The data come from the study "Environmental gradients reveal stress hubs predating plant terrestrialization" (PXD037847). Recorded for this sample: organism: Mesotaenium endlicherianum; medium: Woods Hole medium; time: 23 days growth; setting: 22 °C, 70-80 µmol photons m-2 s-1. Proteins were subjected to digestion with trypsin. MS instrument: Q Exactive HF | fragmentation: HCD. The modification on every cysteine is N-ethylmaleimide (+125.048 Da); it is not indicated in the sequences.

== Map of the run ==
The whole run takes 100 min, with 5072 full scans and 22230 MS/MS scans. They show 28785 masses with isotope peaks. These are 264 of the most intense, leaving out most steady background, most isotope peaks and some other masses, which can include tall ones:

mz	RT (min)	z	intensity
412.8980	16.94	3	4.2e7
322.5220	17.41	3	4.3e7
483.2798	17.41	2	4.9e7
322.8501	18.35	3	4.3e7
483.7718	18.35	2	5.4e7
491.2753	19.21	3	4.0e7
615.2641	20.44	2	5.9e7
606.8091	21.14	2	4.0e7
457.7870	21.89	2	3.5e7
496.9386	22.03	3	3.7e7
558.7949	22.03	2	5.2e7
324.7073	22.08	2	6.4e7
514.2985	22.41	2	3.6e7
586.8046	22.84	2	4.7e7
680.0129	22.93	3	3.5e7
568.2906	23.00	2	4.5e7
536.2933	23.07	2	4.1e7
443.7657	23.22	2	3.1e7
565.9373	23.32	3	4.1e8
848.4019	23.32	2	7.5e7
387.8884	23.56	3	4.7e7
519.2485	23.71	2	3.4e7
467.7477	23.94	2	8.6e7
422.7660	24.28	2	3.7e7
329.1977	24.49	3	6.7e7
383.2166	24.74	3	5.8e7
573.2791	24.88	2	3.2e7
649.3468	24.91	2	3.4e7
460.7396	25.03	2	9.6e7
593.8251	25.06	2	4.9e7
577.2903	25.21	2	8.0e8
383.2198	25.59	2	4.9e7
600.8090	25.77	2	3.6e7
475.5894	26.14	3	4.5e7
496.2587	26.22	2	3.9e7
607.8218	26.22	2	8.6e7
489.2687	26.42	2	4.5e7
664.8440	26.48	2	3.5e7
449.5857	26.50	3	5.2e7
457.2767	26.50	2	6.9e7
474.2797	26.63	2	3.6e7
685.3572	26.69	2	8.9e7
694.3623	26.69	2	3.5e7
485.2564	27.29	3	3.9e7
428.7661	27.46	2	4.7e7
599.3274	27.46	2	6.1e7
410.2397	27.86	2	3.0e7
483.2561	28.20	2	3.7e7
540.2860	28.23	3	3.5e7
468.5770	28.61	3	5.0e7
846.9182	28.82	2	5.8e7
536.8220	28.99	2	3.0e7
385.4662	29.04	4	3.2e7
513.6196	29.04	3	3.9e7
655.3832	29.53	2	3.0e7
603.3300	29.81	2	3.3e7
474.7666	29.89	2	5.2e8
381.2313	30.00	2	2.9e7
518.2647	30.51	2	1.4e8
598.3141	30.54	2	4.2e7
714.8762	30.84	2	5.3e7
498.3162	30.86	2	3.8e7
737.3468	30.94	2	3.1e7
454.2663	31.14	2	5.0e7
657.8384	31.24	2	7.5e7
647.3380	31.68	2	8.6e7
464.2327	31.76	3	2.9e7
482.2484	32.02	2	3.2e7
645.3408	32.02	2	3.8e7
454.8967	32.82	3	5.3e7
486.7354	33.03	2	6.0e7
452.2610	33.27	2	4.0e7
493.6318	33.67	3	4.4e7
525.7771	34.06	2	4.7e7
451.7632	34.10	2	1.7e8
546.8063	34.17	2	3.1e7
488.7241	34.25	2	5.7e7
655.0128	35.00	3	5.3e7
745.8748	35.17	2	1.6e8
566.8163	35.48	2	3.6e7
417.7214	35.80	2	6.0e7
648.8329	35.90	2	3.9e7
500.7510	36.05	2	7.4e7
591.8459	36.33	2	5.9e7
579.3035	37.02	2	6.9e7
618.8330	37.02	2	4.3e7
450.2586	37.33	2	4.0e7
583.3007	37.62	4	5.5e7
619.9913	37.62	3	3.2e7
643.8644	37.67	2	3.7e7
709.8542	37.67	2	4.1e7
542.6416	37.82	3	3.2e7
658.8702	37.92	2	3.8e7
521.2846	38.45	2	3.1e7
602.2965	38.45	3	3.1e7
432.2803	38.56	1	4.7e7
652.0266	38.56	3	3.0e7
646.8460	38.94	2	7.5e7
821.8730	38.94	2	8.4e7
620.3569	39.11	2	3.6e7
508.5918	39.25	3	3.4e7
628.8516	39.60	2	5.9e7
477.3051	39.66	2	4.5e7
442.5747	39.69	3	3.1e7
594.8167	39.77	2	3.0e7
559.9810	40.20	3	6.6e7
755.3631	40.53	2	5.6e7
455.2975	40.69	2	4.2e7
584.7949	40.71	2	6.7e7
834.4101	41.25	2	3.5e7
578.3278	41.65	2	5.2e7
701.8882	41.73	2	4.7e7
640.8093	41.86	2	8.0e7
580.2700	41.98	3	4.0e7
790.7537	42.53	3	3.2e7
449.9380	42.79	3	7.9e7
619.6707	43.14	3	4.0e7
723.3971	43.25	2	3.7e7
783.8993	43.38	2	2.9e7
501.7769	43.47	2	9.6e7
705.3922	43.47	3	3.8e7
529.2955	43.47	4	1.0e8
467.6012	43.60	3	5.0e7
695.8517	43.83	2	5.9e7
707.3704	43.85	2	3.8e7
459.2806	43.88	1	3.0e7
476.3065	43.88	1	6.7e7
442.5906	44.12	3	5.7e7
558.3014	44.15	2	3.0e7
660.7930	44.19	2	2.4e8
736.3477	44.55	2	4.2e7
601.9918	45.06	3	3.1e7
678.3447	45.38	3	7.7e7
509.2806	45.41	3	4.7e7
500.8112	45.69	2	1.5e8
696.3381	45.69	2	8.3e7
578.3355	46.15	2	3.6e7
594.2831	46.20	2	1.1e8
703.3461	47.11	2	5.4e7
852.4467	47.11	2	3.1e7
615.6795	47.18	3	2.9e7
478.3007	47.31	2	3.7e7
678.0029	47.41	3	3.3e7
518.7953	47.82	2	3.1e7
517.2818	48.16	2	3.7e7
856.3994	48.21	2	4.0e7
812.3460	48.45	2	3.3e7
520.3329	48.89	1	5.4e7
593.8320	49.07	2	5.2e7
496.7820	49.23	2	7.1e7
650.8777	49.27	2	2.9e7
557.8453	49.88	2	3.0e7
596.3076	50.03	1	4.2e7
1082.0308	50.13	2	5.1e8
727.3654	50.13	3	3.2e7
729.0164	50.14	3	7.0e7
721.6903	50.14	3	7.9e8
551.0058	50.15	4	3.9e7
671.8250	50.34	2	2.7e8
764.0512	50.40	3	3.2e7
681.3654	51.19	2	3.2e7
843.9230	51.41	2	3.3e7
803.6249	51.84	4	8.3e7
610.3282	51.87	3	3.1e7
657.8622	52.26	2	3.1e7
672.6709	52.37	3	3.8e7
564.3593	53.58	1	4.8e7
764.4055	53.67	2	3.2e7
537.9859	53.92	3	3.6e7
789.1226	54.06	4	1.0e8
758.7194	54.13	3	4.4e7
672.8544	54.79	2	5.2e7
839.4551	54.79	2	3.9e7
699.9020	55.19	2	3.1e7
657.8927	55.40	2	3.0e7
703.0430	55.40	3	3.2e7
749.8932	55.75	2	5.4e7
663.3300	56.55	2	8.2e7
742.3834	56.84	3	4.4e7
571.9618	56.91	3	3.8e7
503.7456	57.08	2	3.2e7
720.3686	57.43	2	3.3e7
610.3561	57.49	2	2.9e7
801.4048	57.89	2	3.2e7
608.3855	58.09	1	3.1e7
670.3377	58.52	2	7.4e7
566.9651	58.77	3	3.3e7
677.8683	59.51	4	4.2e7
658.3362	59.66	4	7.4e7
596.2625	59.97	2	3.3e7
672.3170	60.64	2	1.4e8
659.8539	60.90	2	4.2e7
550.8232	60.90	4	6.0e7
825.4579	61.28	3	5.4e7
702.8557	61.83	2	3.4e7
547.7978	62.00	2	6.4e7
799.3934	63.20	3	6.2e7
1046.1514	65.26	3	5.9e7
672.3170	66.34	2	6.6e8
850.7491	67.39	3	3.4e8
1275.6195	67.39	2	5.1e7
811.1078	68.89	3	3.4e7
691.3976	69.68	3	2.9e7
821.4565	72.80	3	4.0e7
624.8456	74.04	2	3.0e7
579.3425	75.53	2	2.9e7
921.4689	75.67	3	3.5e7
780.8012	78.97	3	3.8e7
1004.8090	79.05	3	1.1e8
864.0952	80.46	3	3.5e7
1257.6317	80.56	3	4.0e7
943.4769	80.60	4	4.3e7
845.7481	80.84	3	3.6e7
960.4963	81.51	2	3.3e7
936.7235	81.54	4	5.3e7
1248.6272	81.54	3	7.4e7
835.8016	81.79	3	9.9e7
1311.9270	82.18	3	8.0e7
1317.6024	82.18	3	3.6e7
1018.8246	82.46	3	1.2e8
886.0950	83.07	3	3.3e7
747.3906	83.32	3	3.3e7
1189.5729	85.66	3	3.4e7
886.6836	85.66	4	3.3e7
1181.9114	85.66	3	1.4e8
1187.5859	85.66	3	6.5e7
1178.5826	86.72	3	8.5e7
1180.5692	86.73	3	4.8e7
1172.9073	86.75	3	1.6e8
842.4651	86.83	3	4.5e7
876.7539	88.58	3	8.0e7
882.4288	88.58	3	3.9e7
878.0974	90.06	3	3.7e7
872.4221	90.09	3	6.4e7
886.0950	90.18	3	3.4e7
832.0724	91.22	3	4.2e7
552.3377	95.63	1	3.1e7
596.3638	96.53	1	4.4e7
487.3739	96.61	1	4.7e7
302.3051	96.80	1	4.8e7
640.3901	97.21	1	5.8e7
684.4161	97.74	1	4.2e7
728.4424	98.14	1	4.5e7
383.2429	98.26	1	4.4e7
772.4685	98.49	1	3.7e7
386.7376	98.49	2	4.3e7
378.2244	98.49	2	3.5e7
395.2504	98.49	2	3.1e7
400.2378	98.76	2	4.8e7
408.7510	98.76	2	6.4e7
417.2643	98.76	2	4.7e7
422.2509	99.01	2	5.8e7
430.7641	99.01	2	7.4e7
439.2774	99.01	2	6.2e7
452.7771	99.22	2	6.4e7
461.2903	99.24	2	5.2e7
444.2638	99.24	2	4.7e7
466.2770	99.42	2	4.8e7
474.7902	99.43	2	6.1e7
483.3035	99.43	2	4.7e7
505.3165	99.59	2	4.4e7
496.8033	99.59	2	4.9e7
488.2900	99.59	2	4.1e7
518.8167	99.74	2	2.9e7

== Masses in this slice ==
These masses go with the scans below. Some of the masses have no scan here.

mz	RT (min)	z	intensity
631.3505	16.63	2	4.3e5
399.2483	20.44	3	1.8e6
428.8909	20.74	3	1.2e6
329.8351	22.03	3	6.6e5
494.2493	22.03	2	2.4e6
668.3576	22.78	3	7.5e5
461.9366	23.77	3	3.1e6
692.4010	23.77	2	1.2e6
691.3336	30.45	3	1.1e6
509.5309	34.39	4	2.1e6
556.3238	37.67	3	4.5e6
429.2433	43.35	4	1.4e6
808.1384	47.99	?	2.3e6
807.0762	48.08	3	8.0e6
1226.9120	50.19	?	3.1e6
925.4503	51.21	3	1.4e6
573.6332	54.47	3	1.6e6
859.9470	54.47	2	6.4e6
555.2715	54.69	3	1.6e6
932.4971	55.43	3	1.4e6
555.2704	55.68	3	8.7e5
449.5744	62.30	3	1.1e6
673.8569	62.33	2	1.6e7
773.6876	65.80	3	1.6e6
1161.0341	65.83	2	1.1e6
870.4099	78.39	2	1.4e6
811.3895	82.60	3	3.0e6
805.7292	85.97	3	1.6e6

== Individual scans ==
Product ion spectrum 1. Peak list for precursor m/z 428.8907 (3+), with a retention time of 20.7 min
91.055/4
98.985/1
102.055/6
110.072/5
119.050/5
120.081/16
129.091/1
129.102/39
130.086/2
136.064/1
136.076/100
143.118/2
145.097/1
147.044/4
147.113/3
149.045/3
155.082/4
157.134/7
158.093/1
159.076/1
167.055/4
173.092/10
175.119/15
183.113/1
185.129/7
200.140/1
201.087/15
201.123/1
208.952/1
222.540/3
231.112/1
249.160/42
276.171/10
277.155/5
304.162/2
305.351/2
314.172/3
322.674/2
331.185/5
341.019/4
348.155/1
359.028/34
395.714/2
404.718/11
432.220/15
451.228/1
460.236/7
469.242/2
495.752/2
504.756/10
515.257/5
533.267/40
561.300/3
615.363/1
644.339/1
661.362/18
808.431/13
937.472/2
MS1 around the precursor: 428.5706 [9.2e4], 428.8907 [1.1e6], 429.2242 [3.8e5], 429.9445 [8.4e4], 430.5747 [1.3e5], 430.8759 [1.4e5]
Plausible peptides: {"YLAEFKTGAER": "99%"}
Labelled peaks:
175.119 → y1
304.162 → y2
432.220 → y4
533.267 → y5
661.362 → y6
331.185 → y6^2
808.431 → y7
404.718 → y7^2
937.472 → y8
469.242 → y8^2
504.756 → y9^2
561.300 → y10^2
277.155 → b2
158.093 → y1-17
515.257 → y5-18
644.339 → y6-17
322.674 → y6-17^2
395.714 → y7-18^2
460.236 → y8-18^2
495.752 → y9-18^2
249.160 → a2
157.134 → int. LA-28
159.076 → int. TG
173.092 → int. AE-28
185.129 → int. LA
201.087 → int. AE
276.171 → int. FK
314.172 → int. LAE
348.155 → int. AEF
102.055 → imm. E
120.081 → imm. F
136.076 → imm. Y

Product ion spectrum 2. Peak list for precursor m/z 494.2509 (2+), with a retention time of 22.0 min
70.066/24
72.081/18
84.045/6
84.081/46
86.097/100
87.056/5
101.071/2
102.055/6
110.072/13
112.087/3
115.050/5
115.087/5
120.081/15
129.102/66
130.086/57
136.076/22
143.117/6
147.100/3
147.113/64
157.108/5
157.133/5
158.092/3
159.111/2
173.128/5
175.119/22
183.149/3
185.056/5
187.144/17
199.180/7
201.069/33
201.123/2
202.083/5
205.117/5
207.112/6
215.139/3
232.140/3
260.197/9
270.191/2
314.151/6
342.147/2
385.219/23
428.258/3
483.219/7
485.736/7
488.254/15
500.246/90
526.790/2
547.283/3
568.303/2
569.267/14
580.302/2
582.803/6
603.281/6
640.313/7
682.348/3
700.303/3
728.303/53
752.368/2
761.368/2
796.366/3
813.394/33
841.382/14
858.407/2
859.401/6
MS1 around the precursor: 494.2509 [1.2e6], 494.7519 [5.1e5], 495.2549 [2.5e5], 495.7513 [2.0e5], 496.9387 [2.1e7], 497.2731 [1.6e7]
Plausible peptides: {"RLDDCLK": "95%"}
Labelled peaks:
147.113 → y1
260.197 → y2
488.254 → y3
603.281 → y4
270.191 → b2
385.219 → b3
500.246 → b4
728.303 → b5
841.382 → b6
129.102 → y1-18
130.086 → y1-17
700.303 → y5-18
483.219 → b4-17
813.394 → a6
485.736 → prec-17^2
314.151 → int. CL-28
342.147 → int. CL
84.081 → imm. K-17
86.097 → imm. L/I
112.087 → imm. R-17

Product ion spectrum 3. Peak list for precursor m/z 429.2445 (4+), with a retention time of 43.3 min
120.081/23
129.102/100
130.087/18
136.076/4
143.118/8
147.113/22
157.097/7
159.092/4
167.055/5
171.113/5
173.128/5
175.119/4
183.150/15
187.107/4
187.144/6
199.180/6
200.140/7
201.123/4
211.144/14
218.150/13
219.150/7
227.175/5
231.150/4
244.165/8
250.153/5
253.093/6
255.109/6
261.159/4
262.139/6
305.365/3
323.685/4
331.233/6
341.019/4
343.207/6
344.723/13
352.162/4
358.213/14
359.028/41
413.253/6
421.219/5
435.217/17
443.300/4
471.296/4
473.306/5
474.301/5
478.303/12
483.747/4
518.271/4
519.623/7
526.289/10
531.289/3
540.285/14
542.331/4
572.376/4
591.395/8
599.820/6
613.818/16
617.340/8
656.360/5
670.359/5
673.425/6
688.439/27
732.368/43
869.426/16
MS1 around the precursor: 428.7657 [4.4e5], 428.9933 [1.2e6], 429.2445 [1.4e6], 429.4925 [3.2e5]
Plausible peptides: {"GVDRVFVDHPIFLAK at M+1": "99%"}
Labelled peaks:
147.113 → y1
218.150 → y2
331.233 → y3
478.303 → y4
688.439 → y6
344.723 → y6^2
413.253 → y7^2
519.623 → y13^3
157.097 → b2
130.087 → y1-17
200.140 → y2-18
201.123 → y2-17
129.102 → a2
183.150 → int. PI-28
211.144 → int. PI
253.093 → int. DH
261.159 → int. IF
352.162 → int. VDH
358.213 → int. PIF
471.296 → int. PIFL
518.271 → int. DRVF
542.331 → int. PIFLA
120.081 → imm. F

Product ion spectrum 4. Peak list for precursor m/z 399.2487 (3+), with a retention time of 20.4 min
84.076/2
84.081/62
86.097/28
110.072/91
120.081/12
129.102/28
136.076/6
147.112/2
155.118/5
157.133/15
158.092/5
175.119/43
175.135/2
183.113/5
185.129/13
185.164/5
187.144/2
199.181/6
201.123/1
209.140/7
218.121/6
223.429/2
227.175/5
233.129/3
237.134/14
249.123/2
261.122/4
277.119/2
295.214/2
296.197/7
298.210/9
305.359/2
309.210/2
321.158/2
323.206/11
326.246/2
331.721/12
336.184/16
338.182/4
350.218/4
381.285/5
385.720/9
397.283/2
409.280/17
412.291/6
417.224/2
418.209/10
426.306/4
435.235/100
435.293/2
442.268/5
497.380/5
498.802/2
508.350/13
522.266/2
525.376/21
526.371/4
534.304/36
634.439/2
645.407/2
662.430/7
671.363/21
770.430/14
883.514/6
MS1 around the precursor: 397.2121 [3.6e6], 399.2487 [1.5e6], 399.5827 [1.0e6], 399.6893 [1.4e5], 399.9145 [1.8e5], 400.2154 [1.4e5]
Plausible peptides: {"KAVIIHVPYR": "60%", "KAIVIHVPYR": "40%"}
These differ by one swap of neighbours.
Labelled peaks (top candidate):
175.119 → y1
338.182 → y2
435.235 → y3
218.121 → y3^2
534.304 → y4
671.363 → y5
336.184 → y5^2
498.802 → y8^2
412.291 → b4
525.376 → b5
662.430 → b6
331.721 → b6^2
158.092 → y1-17
321.158 → y2-17
417.224 → y3-18
418.209 → y3-17
183.113 → b2-17
508.350 → b5-17
645.407 → b6-17
323.206 → b6-17^2
497.380 → a5
634.439 → a6
199.181 → int. II-28
209.140 → int. HV-28
227.175 → int. II
233.129 → int. PY-28
237.134 → int. HV
261.122 → int. PY
326.246 → int. VII
350.218 → int. IHV
397.283 → int. AVII
84.081 → imm. K-17
86.097 → imm. L/I
110.072 → imm. H
136.076 → imm. Y

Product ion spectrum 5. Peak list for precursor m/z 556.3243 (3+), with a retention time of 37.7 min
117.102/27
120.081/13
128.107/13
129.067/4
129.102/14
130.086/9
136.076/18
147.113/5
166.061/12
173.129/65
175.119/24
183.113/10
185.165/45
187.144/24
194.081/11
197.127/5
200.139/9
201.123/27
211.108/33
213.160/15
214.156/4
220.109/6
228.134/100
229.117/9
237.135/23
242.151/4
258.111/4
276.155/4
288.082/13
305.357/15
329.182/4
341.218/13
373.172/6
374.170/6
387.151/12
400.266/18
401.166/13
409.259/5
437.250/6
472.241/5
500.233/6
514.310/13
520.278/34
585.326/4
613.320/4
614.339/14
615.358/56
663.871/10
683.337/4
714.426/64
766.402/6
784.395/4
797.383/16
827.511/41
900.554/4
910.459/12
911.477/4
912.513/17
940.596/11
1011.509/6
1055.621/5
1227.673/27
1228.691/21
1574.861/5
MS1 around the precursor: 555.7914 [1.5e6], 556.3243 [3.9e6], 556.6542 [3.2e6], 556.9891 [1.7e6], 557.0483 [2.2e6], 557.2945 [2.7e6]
Plausible peptides: {"VQIVGDDLLVTNPKR": "99%"}
Labelled peaks:
175.119 → y1
400.266 → y3
514.310 → y4
615.358 → y5
714.426 → y6
827.511 → y7
940.596 → y8
1055.621 → y9
1227.673 → y11
614.339 → y11^2
663.871 → y12^2
228.134 → b2
341.218 → b3
211.108 → b2-17
200.139 → a2
173.129 → int. VT-28
183.113 → int. VT-18
185.165 → int. IV-28
201.123 → int. VT
213.160 → int. IV
214.156 → int. QI-28
229.117 → int. DL
242.151 → int. QI
288.082 → int. GDD
387.151 → int. VGDD
401.166 → int. GDDL

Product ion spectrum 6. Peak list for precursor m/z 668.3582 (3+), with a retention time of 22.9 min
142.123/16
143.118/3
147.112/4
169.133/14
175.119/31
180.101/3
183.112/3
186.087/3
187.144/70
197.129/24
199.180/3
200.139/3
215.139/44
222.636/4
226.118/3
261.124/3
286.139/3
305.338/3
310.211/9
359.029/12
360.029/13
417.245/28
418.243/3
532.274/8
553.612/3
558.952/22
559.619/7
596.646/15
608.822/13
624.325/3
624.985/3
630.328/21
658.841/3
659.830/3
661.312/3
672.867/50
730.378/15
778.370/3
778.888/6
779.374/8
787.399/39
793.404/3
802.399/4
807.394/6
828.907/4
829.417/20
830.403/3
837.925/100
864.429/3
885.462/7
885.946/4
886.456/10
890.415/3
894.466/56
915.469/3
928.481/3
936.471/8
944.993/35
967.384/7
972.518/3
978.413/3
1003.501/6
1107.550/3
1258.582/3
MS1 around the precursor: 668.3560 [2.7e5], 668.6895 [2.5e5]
Plausible peptides: {"ITITNEKGRLSQEEIDR at M+1": "99%"}
Labelled peaks:
175.119 → y1
532.274 → y4
661.312 → y5
730.378 → y12^2
787.399 → y13^2
837.925 → y14^2
558.952 → y14^3
894.466 → y15^2
596.646 → y15^3
944.993 → y16^2
630.328 → y16^3
215.139 → b2
778.888 → y13-17^2
829.417 → y14-17^2
885.462 → y15-18^2
885.946 → y15-17^2
936.471 → y16-17^2
197.129 → b2-18
310.211 → b3-18
187.144 → a2
886.456 → y15-17^2 isotope

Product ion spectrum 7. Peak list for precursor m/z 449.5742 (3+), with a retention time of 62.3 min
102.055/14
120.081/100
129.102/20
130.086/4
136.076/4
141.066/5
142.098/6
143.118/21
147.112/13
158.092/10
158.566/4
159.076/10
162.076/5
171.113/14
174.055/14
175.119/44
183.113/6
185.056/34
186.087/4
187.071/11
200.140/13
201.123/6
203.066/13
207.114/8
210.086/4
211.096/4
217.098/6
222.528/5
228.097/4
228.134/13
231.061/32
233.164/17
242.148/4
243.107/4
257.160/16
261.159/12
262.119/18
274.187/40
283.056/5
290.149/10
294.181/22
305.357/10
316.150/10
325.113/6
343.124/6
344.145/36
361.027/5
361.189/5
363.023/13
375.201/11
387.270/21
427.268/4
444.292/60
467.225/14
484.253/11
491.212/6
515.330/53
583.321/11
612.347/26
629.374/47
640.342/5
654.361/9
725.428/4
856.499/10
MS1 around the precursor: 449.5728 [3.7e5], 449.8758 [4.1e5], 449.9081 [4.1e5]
Plausible peptides: {"DDLFNINAGIVR": "99%"}
Labelled peaks:
175.119 → y1
274.187 → y2
387.270 → y3
444.292 → y4
515.330 → y5
629.374 → y6
856.499 → y8
231.061 → b2
344.145 → b3
491.212 → b4
158.092 → y1-17
257.160 → y2-17
427.268 → y4-17
612.347 → y6-17
725.428 → y7-17
203.066 → a2
316.150 → a3
143.118 → int. GI-28
171.113 → int. GI
186.087 → int. NA
200.140 → int. NI-28
228.134 → int. NI
233.164 → int. LF-28
242.148 → int. AGI
243.107 → int. NAG
261.159 → int. LF
262.119 → int. FN
375.201 → int. LFN
120.081 → imm. F

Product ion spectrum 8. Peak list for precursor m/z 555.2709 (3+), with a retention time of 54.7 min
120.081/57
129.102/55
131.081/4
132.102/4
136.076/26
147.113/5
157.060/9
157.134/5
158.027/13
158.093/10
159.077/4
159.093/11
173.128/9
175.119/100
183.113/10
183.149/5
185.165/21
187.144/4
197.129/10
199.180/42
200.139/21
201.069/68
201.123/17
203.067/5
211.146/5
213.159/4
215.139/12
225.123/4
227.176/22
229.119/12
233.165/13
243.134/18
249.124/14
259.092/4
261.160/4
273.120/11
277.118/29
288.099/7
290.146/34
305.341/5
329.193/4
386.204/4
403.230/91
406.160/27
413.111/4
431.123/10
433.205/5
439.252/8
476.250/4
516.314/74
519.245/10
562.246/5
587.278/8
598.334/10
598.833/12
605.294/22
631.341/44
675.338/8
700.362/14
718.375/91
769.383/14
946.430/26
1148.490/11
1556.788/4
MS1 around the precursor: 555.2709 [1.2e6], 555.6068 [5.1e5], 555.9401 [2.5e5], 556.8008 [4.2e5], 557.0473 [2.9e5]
Plausible peptides: {"AKFEELCSDLLDR": "50%", "AKFEELCSDLIDR": "50%"}
I/L variants: identical fragment masses.
Labelled peaks (top candidate):
175.119 → y1
290.146 → y2
403.230 → y3
516.314 → y4
631.341 → y5
200.139 → b2
476.250 → b4
605.294 → b5
718.375 → b6
946.430 → b7
1148.490 → b9
158.093 → y1-17
273.120 → y2-17
386.204 → y3-17
183.113 → b2-17
587.278 → b5-18
700.362 → b6-18
199.180 → int. LL-28
201.123 → int. DL-28
203.067 → int. SD
215.139 → int. EL-28
225.123 → int. EL-18
227.176 → int. LL
229.119 → int. DL
243.134 → int. EL
249.124 → int. FE-28
259.092 → int. EE
277.118 → int. FE
406.160 → int. FEE
413.111 → int. CSD-18
431.123 → int. CSD
519.245 → int. FEEL
120.081 → imm. F

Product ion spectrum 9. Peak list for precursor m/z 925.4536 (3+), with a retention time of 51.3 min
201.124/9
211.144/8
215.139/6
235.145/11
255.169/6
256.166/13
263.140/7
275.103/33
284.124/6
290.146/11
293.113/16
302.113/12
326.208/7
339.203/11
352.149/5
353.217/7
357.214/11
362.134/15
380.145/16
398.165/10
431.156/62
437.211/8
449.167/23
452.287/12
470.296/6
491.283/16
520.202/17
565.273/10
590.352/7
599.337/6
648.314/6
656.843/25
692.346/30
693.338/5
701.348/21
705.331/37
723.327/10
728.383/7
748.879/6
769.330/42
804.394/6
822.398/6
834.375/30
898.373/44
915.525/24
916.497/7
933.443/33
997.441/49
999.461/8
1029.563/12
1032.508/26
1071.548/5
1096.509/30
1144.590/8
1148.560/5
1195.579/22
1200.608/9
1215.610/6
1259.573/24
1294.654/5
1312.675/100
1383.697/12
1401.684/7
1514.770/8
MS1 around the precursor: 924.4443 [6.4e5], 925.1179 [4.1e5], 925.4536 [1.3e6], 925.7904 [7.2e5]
Plausible peptides: {"GVVTLEEGKSAENSLYVVEGM(+15.99)QFDR at M+1": "99%"}
Labelled peaks:
290.146 → y2
437.211 → y3
565.273 → y4
769.330 → y6
898.373 → y7
997.441 → y8
1096.509 → y9
1259.573 → y10
256.166 → b3
357.214 → b4
470.296 → b5
599.337 → b6
728.383 → b7
1200.608 → b12
1401.684 → b14
701.348 → b14^2
1514.770 → b15
648.314 → y5-64
705.331 → y6-64
834.375 → y7-64
933.443 → y8-64
1032.508 → y9-64
1195.579 → y10-64
339.203 → b4-18
452.287 → b5-18
692.346 → b14-18^2
748.879 → b15-18^2

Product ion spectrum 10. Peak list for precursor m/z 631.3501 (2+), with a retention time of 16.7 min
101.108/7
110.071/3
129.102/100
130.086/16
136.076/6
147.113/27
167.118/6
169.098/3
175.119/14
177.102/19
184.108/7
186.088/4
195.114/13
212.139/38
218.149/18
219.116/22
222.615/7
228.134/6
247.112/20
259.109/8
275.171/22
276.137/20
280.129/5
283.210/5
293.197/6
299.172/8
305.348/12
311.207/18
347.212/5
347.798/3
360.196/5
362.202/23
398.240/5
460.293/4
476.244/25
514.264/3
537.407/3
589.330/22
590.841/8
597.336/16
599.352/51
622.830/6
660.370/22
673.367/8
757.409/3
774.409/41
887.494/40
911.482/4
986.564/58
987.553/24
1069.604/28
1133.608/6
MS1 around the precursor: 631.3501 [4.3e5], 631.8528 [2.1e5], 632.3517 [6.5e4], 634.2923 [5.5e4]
Plausible peptides: {"KM(+15.99)VINALNSGAK": "99%"}
Labelled peaks:
147.113 → y1
218.149 → y2
275.171 → y3
362.202 → y4
476.244 → y5
589.330 → y6
660.370 → y7
774.409 → y8
887.494 → y9
986.564 → y10
276.137 → b2
673.367 → b6
129.102 → y1-18
130.086 → y1-17
1069.604 → y11-64
212.139 → b2-64
259.109 → b2-17
311.207 → b3-64
514.264 → b10-17^2
101.108 → a1
347.212 → a3
599.352 → prec-64^2
622.830 → prec-17^2
186.088 → int. NA
219.116 → int. M(+15.99)V-28
228.134 → int. IN
247.112 → int. M(+15.99)V
299.172 → int. INA
360.196 → int. M(+15.99)VI
398.240 → int. VINA

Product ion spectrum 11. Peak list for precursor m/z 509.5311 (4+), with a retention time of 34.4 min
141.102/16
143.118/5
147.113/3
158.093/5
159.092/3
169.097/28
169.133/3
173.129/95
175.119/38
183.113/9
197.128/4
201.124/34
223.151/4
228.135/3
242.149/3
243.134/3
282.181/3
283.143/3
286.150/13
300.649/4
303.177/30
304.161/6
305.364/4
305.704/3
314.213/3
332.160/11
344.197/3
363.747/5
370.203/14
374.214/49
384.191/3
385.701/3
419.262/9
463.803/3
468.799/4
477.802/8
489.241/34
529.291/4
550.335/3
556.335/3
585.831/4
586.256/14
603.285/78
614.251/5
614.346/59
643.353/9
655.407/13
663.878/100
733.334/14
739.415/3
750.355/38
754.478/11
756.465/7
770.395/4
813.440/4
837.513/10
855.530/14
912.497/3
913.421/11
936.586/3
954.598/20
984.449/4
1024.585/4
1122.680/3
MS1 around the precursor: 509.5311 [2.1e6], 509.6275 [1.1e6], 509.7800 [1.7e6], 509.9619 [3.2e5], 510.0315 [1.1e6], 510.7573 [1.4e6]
Plausible peptides: {"KIKDAVVTVPAYFNDAQR": "99%"}
Labelled peaks:
175.119 → y1
303.177 → y2
374.214 → y3
489.241 → y4
603.285 → y5
750.355 → y6
913.421 → y7
984.449 → y8
556.335 → b5
655.407 → b6
754.478 → b7
855.530 → b8
954.598 → b9
477.802 → b9^2
1122.680 → b11
158.093 → y1-17
286.150 → y2-17
586.256 → y5-17
733.334 → y6-17
837.513 → b8-18
419.262 → b8-18^2
936.586 → b9-18
468.799 → b9-18^2
141.102 → int. PA-28
169.097 → int. PA
169.133 → int. VP-28
173.129 → int. VT-28
183.113 → int. VT-18
197.128 → int. VP
201.124 → int. VT
332.160 → int. PAY

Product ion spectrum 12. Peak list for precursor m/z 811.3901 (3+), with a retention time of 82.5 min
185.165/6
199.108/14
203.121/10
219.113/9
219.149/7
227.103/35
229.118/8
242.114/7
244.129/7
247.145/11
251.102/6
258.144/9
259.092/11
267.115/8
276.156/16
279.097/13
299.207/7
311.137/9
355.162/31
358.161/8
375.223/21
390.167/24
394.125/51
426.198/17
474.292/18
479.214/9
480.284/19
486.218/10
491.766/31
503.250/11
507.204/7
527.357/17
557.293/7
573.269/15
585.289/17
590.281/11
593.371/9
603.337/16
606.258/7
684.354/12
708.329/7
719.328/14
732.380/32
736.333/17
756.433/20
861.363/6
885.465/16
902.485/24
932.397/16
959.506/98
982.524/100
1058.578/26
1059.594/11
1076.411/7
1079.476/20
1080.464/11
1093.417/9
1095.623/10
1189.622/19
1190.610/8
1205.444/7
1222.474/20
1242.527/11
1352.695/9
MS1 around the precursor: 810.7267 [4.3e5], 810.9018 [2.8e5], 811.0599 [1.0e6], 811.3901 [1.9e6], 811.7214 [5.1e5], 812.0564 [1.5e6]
Plausible peptides: {"VFIM(+15.99)DNCEELIPEYLSFVK at M+2": "98%"}
Labelled peaks:
480.284 → y4
593.371 → y5
756.433 → y6
885.465 → y7
982.524 → y8
491.766 → y8^2
1095.623 → y9
247.145 → b2
736.333 → b6
1093.417 → b8
1222.474 → b9
1076.411 → b8-17
1205.444 → b9-17
219.149 → a2
390.167 → int. PEY
503.250 → int. IPEY
590.281 → int. PEYLS

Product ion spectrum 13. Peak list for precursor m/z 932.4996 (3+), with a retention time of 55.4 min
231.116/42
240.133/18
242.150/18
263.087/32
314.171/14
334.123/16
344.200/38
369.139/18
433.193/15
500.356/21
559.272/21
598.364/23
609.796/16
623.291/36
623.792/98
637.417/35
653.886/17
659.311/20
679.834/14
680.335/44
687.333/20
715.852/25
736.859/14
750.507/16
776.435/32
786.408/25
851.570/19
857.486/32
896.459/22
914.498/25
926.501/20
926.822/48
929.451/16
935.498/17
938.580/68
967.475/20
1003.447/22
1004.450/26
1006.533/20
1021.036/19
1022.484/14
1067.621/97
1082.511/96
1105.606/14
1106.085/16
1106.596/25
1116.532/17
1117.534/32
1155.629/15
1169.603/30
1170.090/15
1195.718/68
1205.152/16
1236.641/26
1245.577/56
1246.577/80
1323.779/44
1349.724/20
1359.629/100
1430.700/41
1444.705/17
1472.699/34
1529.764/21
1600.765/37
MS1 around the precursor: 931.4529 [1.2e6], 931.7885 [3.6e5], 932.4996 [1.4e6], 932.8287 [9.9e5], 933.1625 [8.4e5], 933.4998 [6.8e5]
Plausible peptides: {"(-17.03)-QLEDGRTLADYNIQKESTLHLVLR": "50%", "(-17.03)-QLEDGRTLADYNIQKESTLHLVIR": "50%"}
I/L variants: identical fragment masses.
Labelled peaks (top candidate):
500.356 → y4
637.417 → y5
750.507 → y6
938.580 → y8
1067.621 → y9
1195.718 → y10
598.364 → y10^2
1323.779 → y11
857.486 → y14^2
896.459 → b8
967.475 → b9
1082.511 → b10
1245.577 → b11
623.291 → b11^2
1359.629 → b12
1472.699 → b13
736.859 → b13^2
1600.765 → b14
929.451 → b16^2
653.886 → y11-17^2
1155.629 → y20-17^2
1444.705 → a13
926.501 → prec-18^3
926.822 → prec-17^3
242.150 → int. IQ
1246.577 → b11 isotope

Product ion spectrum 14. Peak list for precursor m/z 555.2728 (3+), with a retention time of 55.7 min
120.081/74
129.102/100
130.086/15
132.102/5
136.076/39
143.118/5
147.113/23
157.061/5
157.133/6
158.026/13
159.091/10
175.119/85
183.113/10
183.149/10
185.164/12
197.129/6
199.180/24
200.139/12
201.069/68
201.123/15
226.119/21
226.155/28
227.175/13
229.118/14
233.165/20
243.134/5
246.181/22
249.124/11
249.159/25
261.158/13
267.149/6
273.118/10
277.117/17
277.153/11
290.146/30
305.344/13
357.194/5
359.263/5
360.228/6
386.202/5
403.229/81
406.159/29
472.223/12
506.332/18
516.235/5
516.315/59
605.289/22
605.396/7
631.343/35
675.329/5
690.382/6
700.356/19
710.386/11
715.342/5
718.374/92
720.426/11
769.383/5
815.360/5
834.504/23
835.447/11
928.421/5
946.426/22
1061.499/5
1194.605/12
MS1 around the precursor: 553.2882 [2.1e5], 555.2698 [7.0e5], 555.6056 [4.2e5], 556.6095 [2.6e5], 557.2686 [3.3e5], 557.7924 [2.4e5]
Plausible peptides: {"AKFEELCSDLLDR": "50%", "AKFEELCSDLIDR": "50%"}
I/L variants: identical fragment masses.
Labelled peaks (top candidate):
175.119 → y1
290.146 → y2
403.229 → y3
516.315 → y4
631.343 → y5
200.139 → b2
605.289 → b5
718.374 → b6
946.426 → b7
273.118 → y2-17
386.202 → y3-17
183.113 → b2-17
700.356 → b6-18
928.421 → b7-18
690.382 → a6
199.180 → int. LL-28
201.123 → int. DL-28
227.175 → int. LL
229.118 → int. DL
243.134 → int. EL
249.124 → int. FE-28
277.117 → int. FE
406.159 → int. FEE
120.081 → imm. F

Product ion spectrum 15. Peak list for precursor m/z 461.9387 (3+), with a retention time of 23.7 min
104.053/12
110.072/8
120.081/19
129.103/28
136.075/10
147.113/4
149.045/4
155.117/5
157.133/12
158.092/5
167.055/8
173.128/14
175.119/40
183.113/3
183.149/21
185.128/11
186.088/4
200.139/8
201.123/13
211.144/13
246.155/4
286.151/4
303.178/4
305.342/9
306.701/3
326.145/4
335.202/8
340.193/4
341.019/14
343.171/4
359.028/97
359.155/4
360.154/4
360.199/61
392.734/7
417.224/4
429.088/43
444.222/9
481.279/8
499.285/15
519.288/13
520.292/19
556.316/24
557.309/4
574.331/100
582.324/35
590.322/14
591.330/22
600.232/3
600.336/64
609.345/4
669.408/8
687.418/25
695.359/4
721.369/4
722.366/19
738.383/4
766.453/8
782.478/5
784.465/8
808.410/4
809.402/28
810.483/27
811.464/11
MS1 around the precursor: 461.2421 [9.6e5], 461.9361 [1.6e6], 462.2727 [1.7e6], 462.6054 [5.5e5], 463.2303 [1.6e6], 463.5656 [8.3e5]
Plausible peptides: {"KLAADTPLLTGQR": "98%"}
Labelled peaks:
175.119 → y1
303.178 → y2
360.199 → y3
574.331 → y5
687.418 → y6
784.465 → y7
392.734 → y7^2
499.285 → b5
600.336 → b6
810.483 → b8
158.092 → y1-17
286.151 → y2-17
343.171 → y3-17
444.222 → y4-17
556.316 → y5-18
557.309 → y5-17
669.408 → y6-18
335.202 → y6-18^2
766.453 → y7-18
481.279 → b5-18
582.324 → b6-18
340.193 → b7-18^2
782.478 → a8
157.133 → int. LA-28
183.149 → int. PL-28
185.128 → int. LA
186.088 → int. GQ
211.144 → int. PL
359.155 → int. AADT

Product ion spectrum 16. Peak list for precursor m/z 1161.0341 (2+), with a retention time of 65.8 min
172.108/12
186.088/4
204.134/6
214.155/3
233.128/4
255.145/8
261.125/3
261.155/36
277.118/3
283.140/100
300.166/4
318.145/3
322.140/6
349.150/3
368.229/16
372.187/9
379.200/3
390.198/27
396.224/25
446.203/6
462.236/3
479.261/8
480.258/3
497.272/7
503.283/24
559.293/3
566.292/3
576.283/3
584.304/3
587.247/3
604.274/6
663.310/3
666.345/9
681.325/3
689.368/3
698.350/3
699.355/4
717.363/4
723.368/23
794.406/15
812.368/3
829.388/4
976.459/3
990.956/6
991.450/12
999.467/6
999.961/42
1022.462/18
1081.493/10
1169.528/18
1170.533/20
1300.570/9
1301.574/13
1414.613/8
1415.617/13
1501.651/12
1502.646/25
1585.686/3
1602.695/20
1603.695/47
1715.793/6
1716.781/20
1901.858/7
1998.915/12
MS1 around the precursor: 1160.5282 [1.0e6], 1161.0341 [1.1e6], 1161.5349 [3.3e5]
Plausible peptides: {"SAYPGQITSN(+0.98)MFCAGYLEGGK at M+1": "85%", "SAYPGQITSNMFCAGYLEGGK at M+2": "5%"}
The extra dalton could be deamidation or an isotope peak.
Labelled peaks (top candidate):
204.134 → y2
261.155 → y3
390.198 → y4
503.283 → y5
666.345 → y6
723.368 → y7
794.406 → y8
1022.462 → y9
1169.528 → y10
1300.570 → y11
1415.617 → y12
1502.646 → y13
1603.695 → y14
1716.781 → y15
1901.858 → y17
1998.915 → y18
999.961 → y18^2
1081.493 → y19^2
322.140 → b3
604.274 → b6
717.363 → b7
372.187 → y4-18
1585.686 → y14-18
990.956 → y18-18^2
991.450 → y18-17^2
587.247 → b6-17
699.355 → b7-18
576.283 → a6
689.368 → a7
186.088 → int. GQ
233.128 → int. YP-28
261.125 → int. YP
283.140 → int. PGQ
318.145 → int. YPG
396.224 → int. PGQI
446.203 → int. YPGQ
497.272 → int. PGQIT
584.304 → int. PGQITS
1170.533 → y10 isotope
1301.574 → y11 isotope

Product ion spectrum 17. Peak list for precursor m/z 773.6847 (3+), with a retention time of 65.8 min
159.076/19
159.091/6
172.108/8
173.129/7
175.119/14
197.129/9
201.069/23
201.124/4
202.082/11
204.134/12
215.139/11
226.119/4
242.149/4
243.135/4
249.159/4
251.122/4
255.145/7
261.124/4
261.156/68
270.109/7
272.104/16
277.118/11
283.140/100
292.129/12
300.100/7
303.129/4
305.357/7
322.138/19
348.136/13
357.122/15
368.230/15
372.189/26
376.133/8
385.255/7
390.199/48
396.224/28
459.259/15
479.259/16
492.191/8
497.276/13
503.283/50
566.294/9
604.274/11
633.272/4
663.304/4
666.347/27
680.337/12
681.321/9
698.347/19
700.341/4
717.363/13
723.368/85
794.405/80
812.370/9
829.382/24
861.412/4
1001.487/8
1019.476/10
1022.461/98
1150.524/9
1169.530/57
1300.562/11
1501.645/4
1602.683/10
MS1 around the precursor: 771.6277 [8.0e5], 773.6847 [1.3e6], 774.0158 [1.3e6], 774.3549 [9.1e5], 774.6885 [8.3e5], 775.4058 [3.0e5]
Plausible peptides: {"SAYPGQITSNMFCAGYLEGGK": "99%"}
Labelled peaks:
204.134 → y2
261.156 → y3
390.199 → y4
503.283 → y5
666.347 → y6
723.368 → y7
794.405 → y8
1022.461 → y9
1169.530 → y10
1300.562 → y11
1501.645 → y13
1602.683 → y14
159.076 → b2
322.138 → b3
604.274 → b6
717.363 → b7
1019.476 → b10
1150.524 → b11
372.189 → y4-18
197.129 → int. IT-18
202.082 → int. SN
215.139 → int. IT
242.149 → int. QI
243.135 → int. LE
261.124 → int. YP
272.104 → int. CA-28
283.140 → int. PGQ
292.129 → int. AGY
300.100 → int. CA
303.129 → int. TSN
348.136 → int. FC-28
357.122 → int. CAG
376.133 → int. FC
396.224 → int. PGQI

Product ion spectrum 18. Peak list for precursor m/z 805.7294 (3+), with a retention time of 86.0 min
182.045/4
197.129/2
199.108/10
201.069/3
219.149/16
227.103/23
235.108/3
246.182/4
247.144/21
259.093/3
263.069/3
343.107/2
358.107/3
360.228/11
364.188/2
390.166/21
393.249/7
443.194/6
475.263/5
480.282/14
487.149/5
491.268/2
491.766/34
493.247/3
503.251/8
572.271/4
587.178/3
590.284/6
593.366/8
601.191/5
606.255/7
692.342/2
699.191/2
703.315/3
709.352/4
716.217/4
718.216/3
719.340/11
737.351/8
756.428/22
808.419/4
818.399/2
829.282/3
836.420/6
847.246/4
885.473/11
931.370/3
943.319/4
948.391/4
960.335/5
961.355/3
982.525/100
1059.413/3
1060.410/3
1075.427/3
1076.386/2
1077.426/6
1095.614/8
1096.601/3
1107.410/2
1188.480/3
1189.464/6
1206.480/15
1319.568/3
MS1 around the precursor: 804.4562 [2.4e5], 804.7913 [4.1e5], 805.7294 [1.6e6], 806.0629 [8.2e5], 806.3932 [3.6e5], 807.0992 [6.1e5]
Plausible peptides: {"VFIMDNCEELIPEYLSFVK at M+1": "99%"}
Labelled peaks:
246.182 → y2
393.249 → y3
197.129 → y3^2
480.282 → y4
593.366 → y5
756.428 → y6
885.473 → y7
982.525 → y8
491.766 → y8^2
1095.614 → y9
247.144 → b2
360.228 → b3
491.268 → b4
948.391 → b7
1206.480 → b9
1319.568 → b10
703.315 → b6-17
931.370 → b7-17
1060.410 → b8-17
1188.480 → b9-18
1189.464 → b9-17
219.149 → a2
199.108 → int. PE-28
227.103 → int. PE
235.108 → int. SF
259.093 → int. EE
343.107 → int. NC
358.107 → int. CE
364.188 → int. YLS
390.166 → int. PEY
487.149 → int. CEE
503.251 → int. IPEY
587.178 → int. DNCE
590.284 → int. PEYLS
601.191 → int. NCEE
737.351 → int. PEYLSF

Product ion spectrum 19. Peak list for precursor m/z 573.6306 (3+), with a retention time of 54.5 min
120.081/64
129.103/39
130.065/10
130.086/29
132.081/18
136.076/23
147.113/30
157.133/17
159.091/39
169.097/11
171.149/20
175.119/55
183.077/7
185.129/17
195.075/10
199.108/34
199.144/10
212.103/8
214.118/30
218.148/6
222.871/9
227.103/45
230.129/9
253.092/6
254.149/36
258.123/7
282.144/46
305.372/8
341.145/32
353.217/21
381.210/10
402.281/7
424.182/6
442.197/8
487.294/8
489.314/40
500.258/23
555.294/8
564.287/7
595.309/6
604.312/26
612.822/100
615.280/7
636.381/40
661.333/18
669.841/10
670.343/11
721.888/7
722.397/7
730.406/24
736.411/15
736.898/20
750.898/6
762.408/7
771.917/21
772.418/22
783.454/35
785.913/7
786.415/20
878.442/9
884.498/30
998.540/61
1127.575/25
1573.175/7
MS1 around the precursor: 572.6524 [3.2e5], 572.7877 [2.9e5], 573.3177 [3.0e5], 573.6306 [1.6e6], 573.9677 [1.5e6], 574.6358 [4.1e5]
Plausible peptides: {"(-17.03)-QAVVNPENTFFSVKR": "99%"}
Labelled peaks:
175.119 → y1
402.281 → y3
489.314 → y4
636.381 → y5
783.454 → y6
884.498 → y7
998.540 → y8
1127.575 → y9
612.822 → y10^2
669.841 → y11^2
183.077 → b2
282.144 → b3
381.210 → b4
555.294 → y9-18^2
604.312 → y10-17^2
661.333 → y11-17^2
254.149 → a3
353.217 → a4
171.149 → int. VV-28
199.108 → int. PE-28
199.144 → int. VV
212.103 → int. NP
214.118 → int. VN
227.103 → int. PE
341.145 → int. NPE
120.081 → imm. F
670.343 → y11^2 isotope

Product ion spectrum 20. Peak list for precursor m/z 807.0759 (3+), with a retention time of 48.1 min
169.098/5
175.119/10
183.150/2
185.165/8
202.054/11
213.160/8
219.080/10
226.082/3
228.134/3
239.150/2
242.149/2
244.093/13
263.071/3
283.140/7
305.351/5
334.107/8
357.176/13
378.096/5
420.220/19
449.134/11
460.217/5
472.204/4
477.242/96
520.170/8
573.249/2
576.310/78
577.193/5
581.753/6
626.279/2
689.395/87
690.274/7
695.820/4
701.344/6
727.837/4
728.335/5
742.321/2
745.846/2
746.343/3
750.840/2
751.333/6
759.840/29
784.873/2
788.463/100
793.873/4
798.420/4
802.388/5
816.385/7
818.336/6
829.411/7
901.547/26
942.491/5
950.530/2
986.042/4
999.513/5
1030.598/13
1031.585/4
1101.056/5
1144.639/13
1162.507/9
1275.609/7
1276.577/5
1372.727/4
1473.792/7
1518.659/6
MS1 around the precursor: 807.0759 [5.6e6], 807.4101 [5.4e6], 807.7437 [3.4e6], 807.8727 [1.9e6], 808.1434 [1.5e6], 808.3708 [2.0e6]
Plausible peptides: {"AM(+15.99)DDAGLQKSQIDEIVLVGGSTR": "99%"}
Labelled peaks:
175.119 → y1
420.220 → y4
477.242 → y5
576.310 → y6
689.395 → y7
788.463 → y8
901.547 → y9
1030.598 → y10
1473.792 → y14
950.530 → y18^2
986.042 → y19^2
219.080 → b2
334.107 → b3
449.134 → b4
520.170 → b5
577.193 → b6
690.274 → b7
818.336 → b8
759.840 → b14^2
816.385 → b15^2
460.217 → y5-17
626.279 → b7-64
750.840 → b14-18^2
751.333 → b14-17^2
185.165 → int. IV-28
213.160 → int. IV
242.149 → int. LQ
244.093 → int. DAG
263.071 → int. M(+15.99)D
357.176 → int. QID
378.096 → int. M(+15.99)DD

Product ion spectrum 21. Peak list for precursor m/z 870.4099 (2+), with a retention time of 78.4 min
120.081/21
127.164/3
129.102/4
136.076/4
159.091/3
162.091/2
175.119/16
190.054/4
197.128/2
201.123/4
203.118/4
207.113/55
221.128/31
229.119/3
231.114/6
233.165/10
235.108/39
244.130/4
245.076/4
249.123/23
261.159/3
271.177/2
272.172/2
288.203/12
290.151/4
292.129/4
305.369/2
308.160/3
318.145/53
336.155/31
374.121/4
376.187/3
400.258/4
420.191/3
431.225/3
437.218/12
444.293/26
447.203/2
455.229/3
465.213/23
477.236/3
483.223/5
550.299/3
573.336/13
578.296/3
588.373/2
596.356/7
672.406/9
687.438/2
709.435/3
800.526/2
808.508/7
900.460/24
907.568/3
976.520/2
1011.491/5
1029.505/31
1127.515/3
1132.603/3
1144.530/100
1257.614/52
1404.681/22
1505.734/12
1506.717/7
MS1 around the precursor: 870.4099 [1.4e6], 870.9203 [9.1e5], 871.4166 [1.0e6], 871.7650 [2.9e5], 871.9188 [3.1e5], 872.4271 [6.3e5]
Plausible peptides: {"SFTFIDECVEGVLR": "90%"}
Labelled peaks:
175.119 → y1
288.203 → y2
444.293 → y4
573.336 → y5
672.406 → y6
900.460 → y7
1029.505 → y8
1144.530 → y9
1257.614 → y10
1404.681 → y11
1505.734 → y12
235.108 → b2
336.155 → b3
483.223 → b4
271.177 → y2-17
1011.491 → y8-18
318.145 → b3-18
465.213 → b4-18
578.296 → b5-18
207.113 → a2
308.160 → a3
455.229 → a4
201.123 → int. ID-28
221.128 → int. FT-28
229.119 → int. ID
231.114 → int. FT-18
233.165 → int. FI-28
245.076 → int. DE
249.123 → int. FT
261.159 → int. FI
376.187 → int. FID
477.236 → int. TFID
120.081 → imm. F

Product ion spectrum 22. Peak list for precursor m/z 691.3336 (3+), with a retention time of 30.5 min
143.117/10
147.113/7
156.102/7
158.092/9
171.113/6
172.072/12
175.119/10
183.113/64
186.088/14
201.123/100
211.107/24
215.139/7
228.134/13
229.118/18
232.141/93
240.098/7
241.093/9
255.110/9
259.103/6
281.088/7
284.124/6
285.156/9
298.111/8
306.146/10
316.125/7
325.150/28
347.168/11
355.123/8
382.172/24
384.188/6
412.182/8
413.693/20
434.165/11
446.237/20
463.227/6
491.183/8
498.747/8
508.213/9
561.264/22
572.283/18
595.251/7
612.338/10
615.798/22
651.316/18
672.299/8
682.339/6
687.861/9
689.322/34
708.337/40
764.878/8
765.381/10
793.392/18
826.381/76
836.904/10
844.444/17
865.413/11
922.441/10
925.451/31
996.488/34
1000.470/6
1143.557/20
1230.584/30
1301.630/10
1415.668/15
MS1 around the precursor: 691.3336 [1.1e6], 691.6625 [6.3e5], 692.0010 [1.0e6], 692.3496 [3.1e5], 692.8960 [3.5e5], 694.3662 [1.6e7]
Plausible peptides: {"EVNGAGINSSFAVHQDVDGR": "99%"}
Labelled peaks:
175.119 → y1
232.141 → y2
347.168 → y3
446.237 → y4
561.264 → y5
689.322 → y6
826.381 → y7
413.693 → y7^2
925.451 → y8
463.227 → y8^2
996.488 → y9
498.747 → y9^2
1143.557 → y10
572.283 → y10^2
1230.584 → y11
615.798 → y11^2
836.904 → y16^2
865.413 → y17^2
922.441 → y18^2
229.118 → b2
158.092 → y1-17
672.299 → y6-17
211.107 → b2-18
325.150 → b3-18
382.172 → b4-18
201.123 → a2
143.117 → int. GI-28
171.113 → int. GI
172.072 → int. NG
186.088 → int. GAG
228.134 → int. IN
285.156 → int. GIN
306.146 → int. SFA

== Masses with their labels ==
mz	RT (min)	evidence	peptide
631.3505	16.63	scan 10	KM(+15.99)VINALNSGAK
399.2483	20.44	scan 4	KAVIIHVPYR (uncertain)
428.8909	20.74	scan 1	YLAEFKTGAER
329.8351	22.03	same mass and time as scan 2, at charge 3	RLDDCLK
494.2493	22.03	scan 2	RLDDCLK
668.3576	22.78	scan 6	ITITNEKGRLSQEEIDR at M+1
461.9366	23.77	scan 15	KLAADTPLLTGQR
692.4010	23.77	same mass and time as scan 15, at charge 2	KLAADTPLLTGQR
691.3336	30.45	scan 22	EVNGAGINSSFAVHQDVDGR
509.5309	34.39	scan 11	KIKDAVVTVPAYFNDAQR
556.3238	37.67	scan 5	VQIVGDDLLVTNPKR
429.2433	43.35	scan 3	GVDRVFVDHPIFLAK at M+1
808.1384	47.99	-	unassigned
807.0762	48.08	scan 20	AM(+15.99)DDAGLQKSQIDEIVLVGGSTR
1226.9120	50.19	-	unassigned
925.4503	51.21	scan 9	GVVTLEEGKSAENSLYVVEGM(+15.99)QFDR at M+1
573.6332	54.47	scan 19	(-17.03)-QAVVNPENTFFSVKR
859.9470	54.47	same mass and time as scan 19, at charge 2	(-17.03)-QAVVNPENTFFSVKR
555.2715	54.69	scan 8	AKFEELCSDLLDR (I or L uncertain)
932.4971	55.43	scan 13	(-17.03)-QLEDGRTLADYNIQKESTLHLVLR (I or L uncertain)
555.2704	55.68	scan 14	AKFEELCSDLLDR (I or L uncertain)
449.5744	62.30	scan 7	DDLFNINAGIVR
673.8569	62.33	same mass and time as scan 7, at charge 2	DDLFNINAGIVR
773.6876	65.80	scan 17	SAYPGQITSNMFCAGYLEGGK
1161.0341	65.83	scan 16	SAYPGQITSN(+0.98)MFCAGYLEGGK at M+1
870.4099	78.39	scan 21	SFTFIDECVEGVLR
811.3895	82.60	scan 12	VFIM(+15.99)DNCEELIPEYLSFVK at M+2
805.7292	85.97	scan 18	VFIMDNCEELIPEYLSFVK at M+1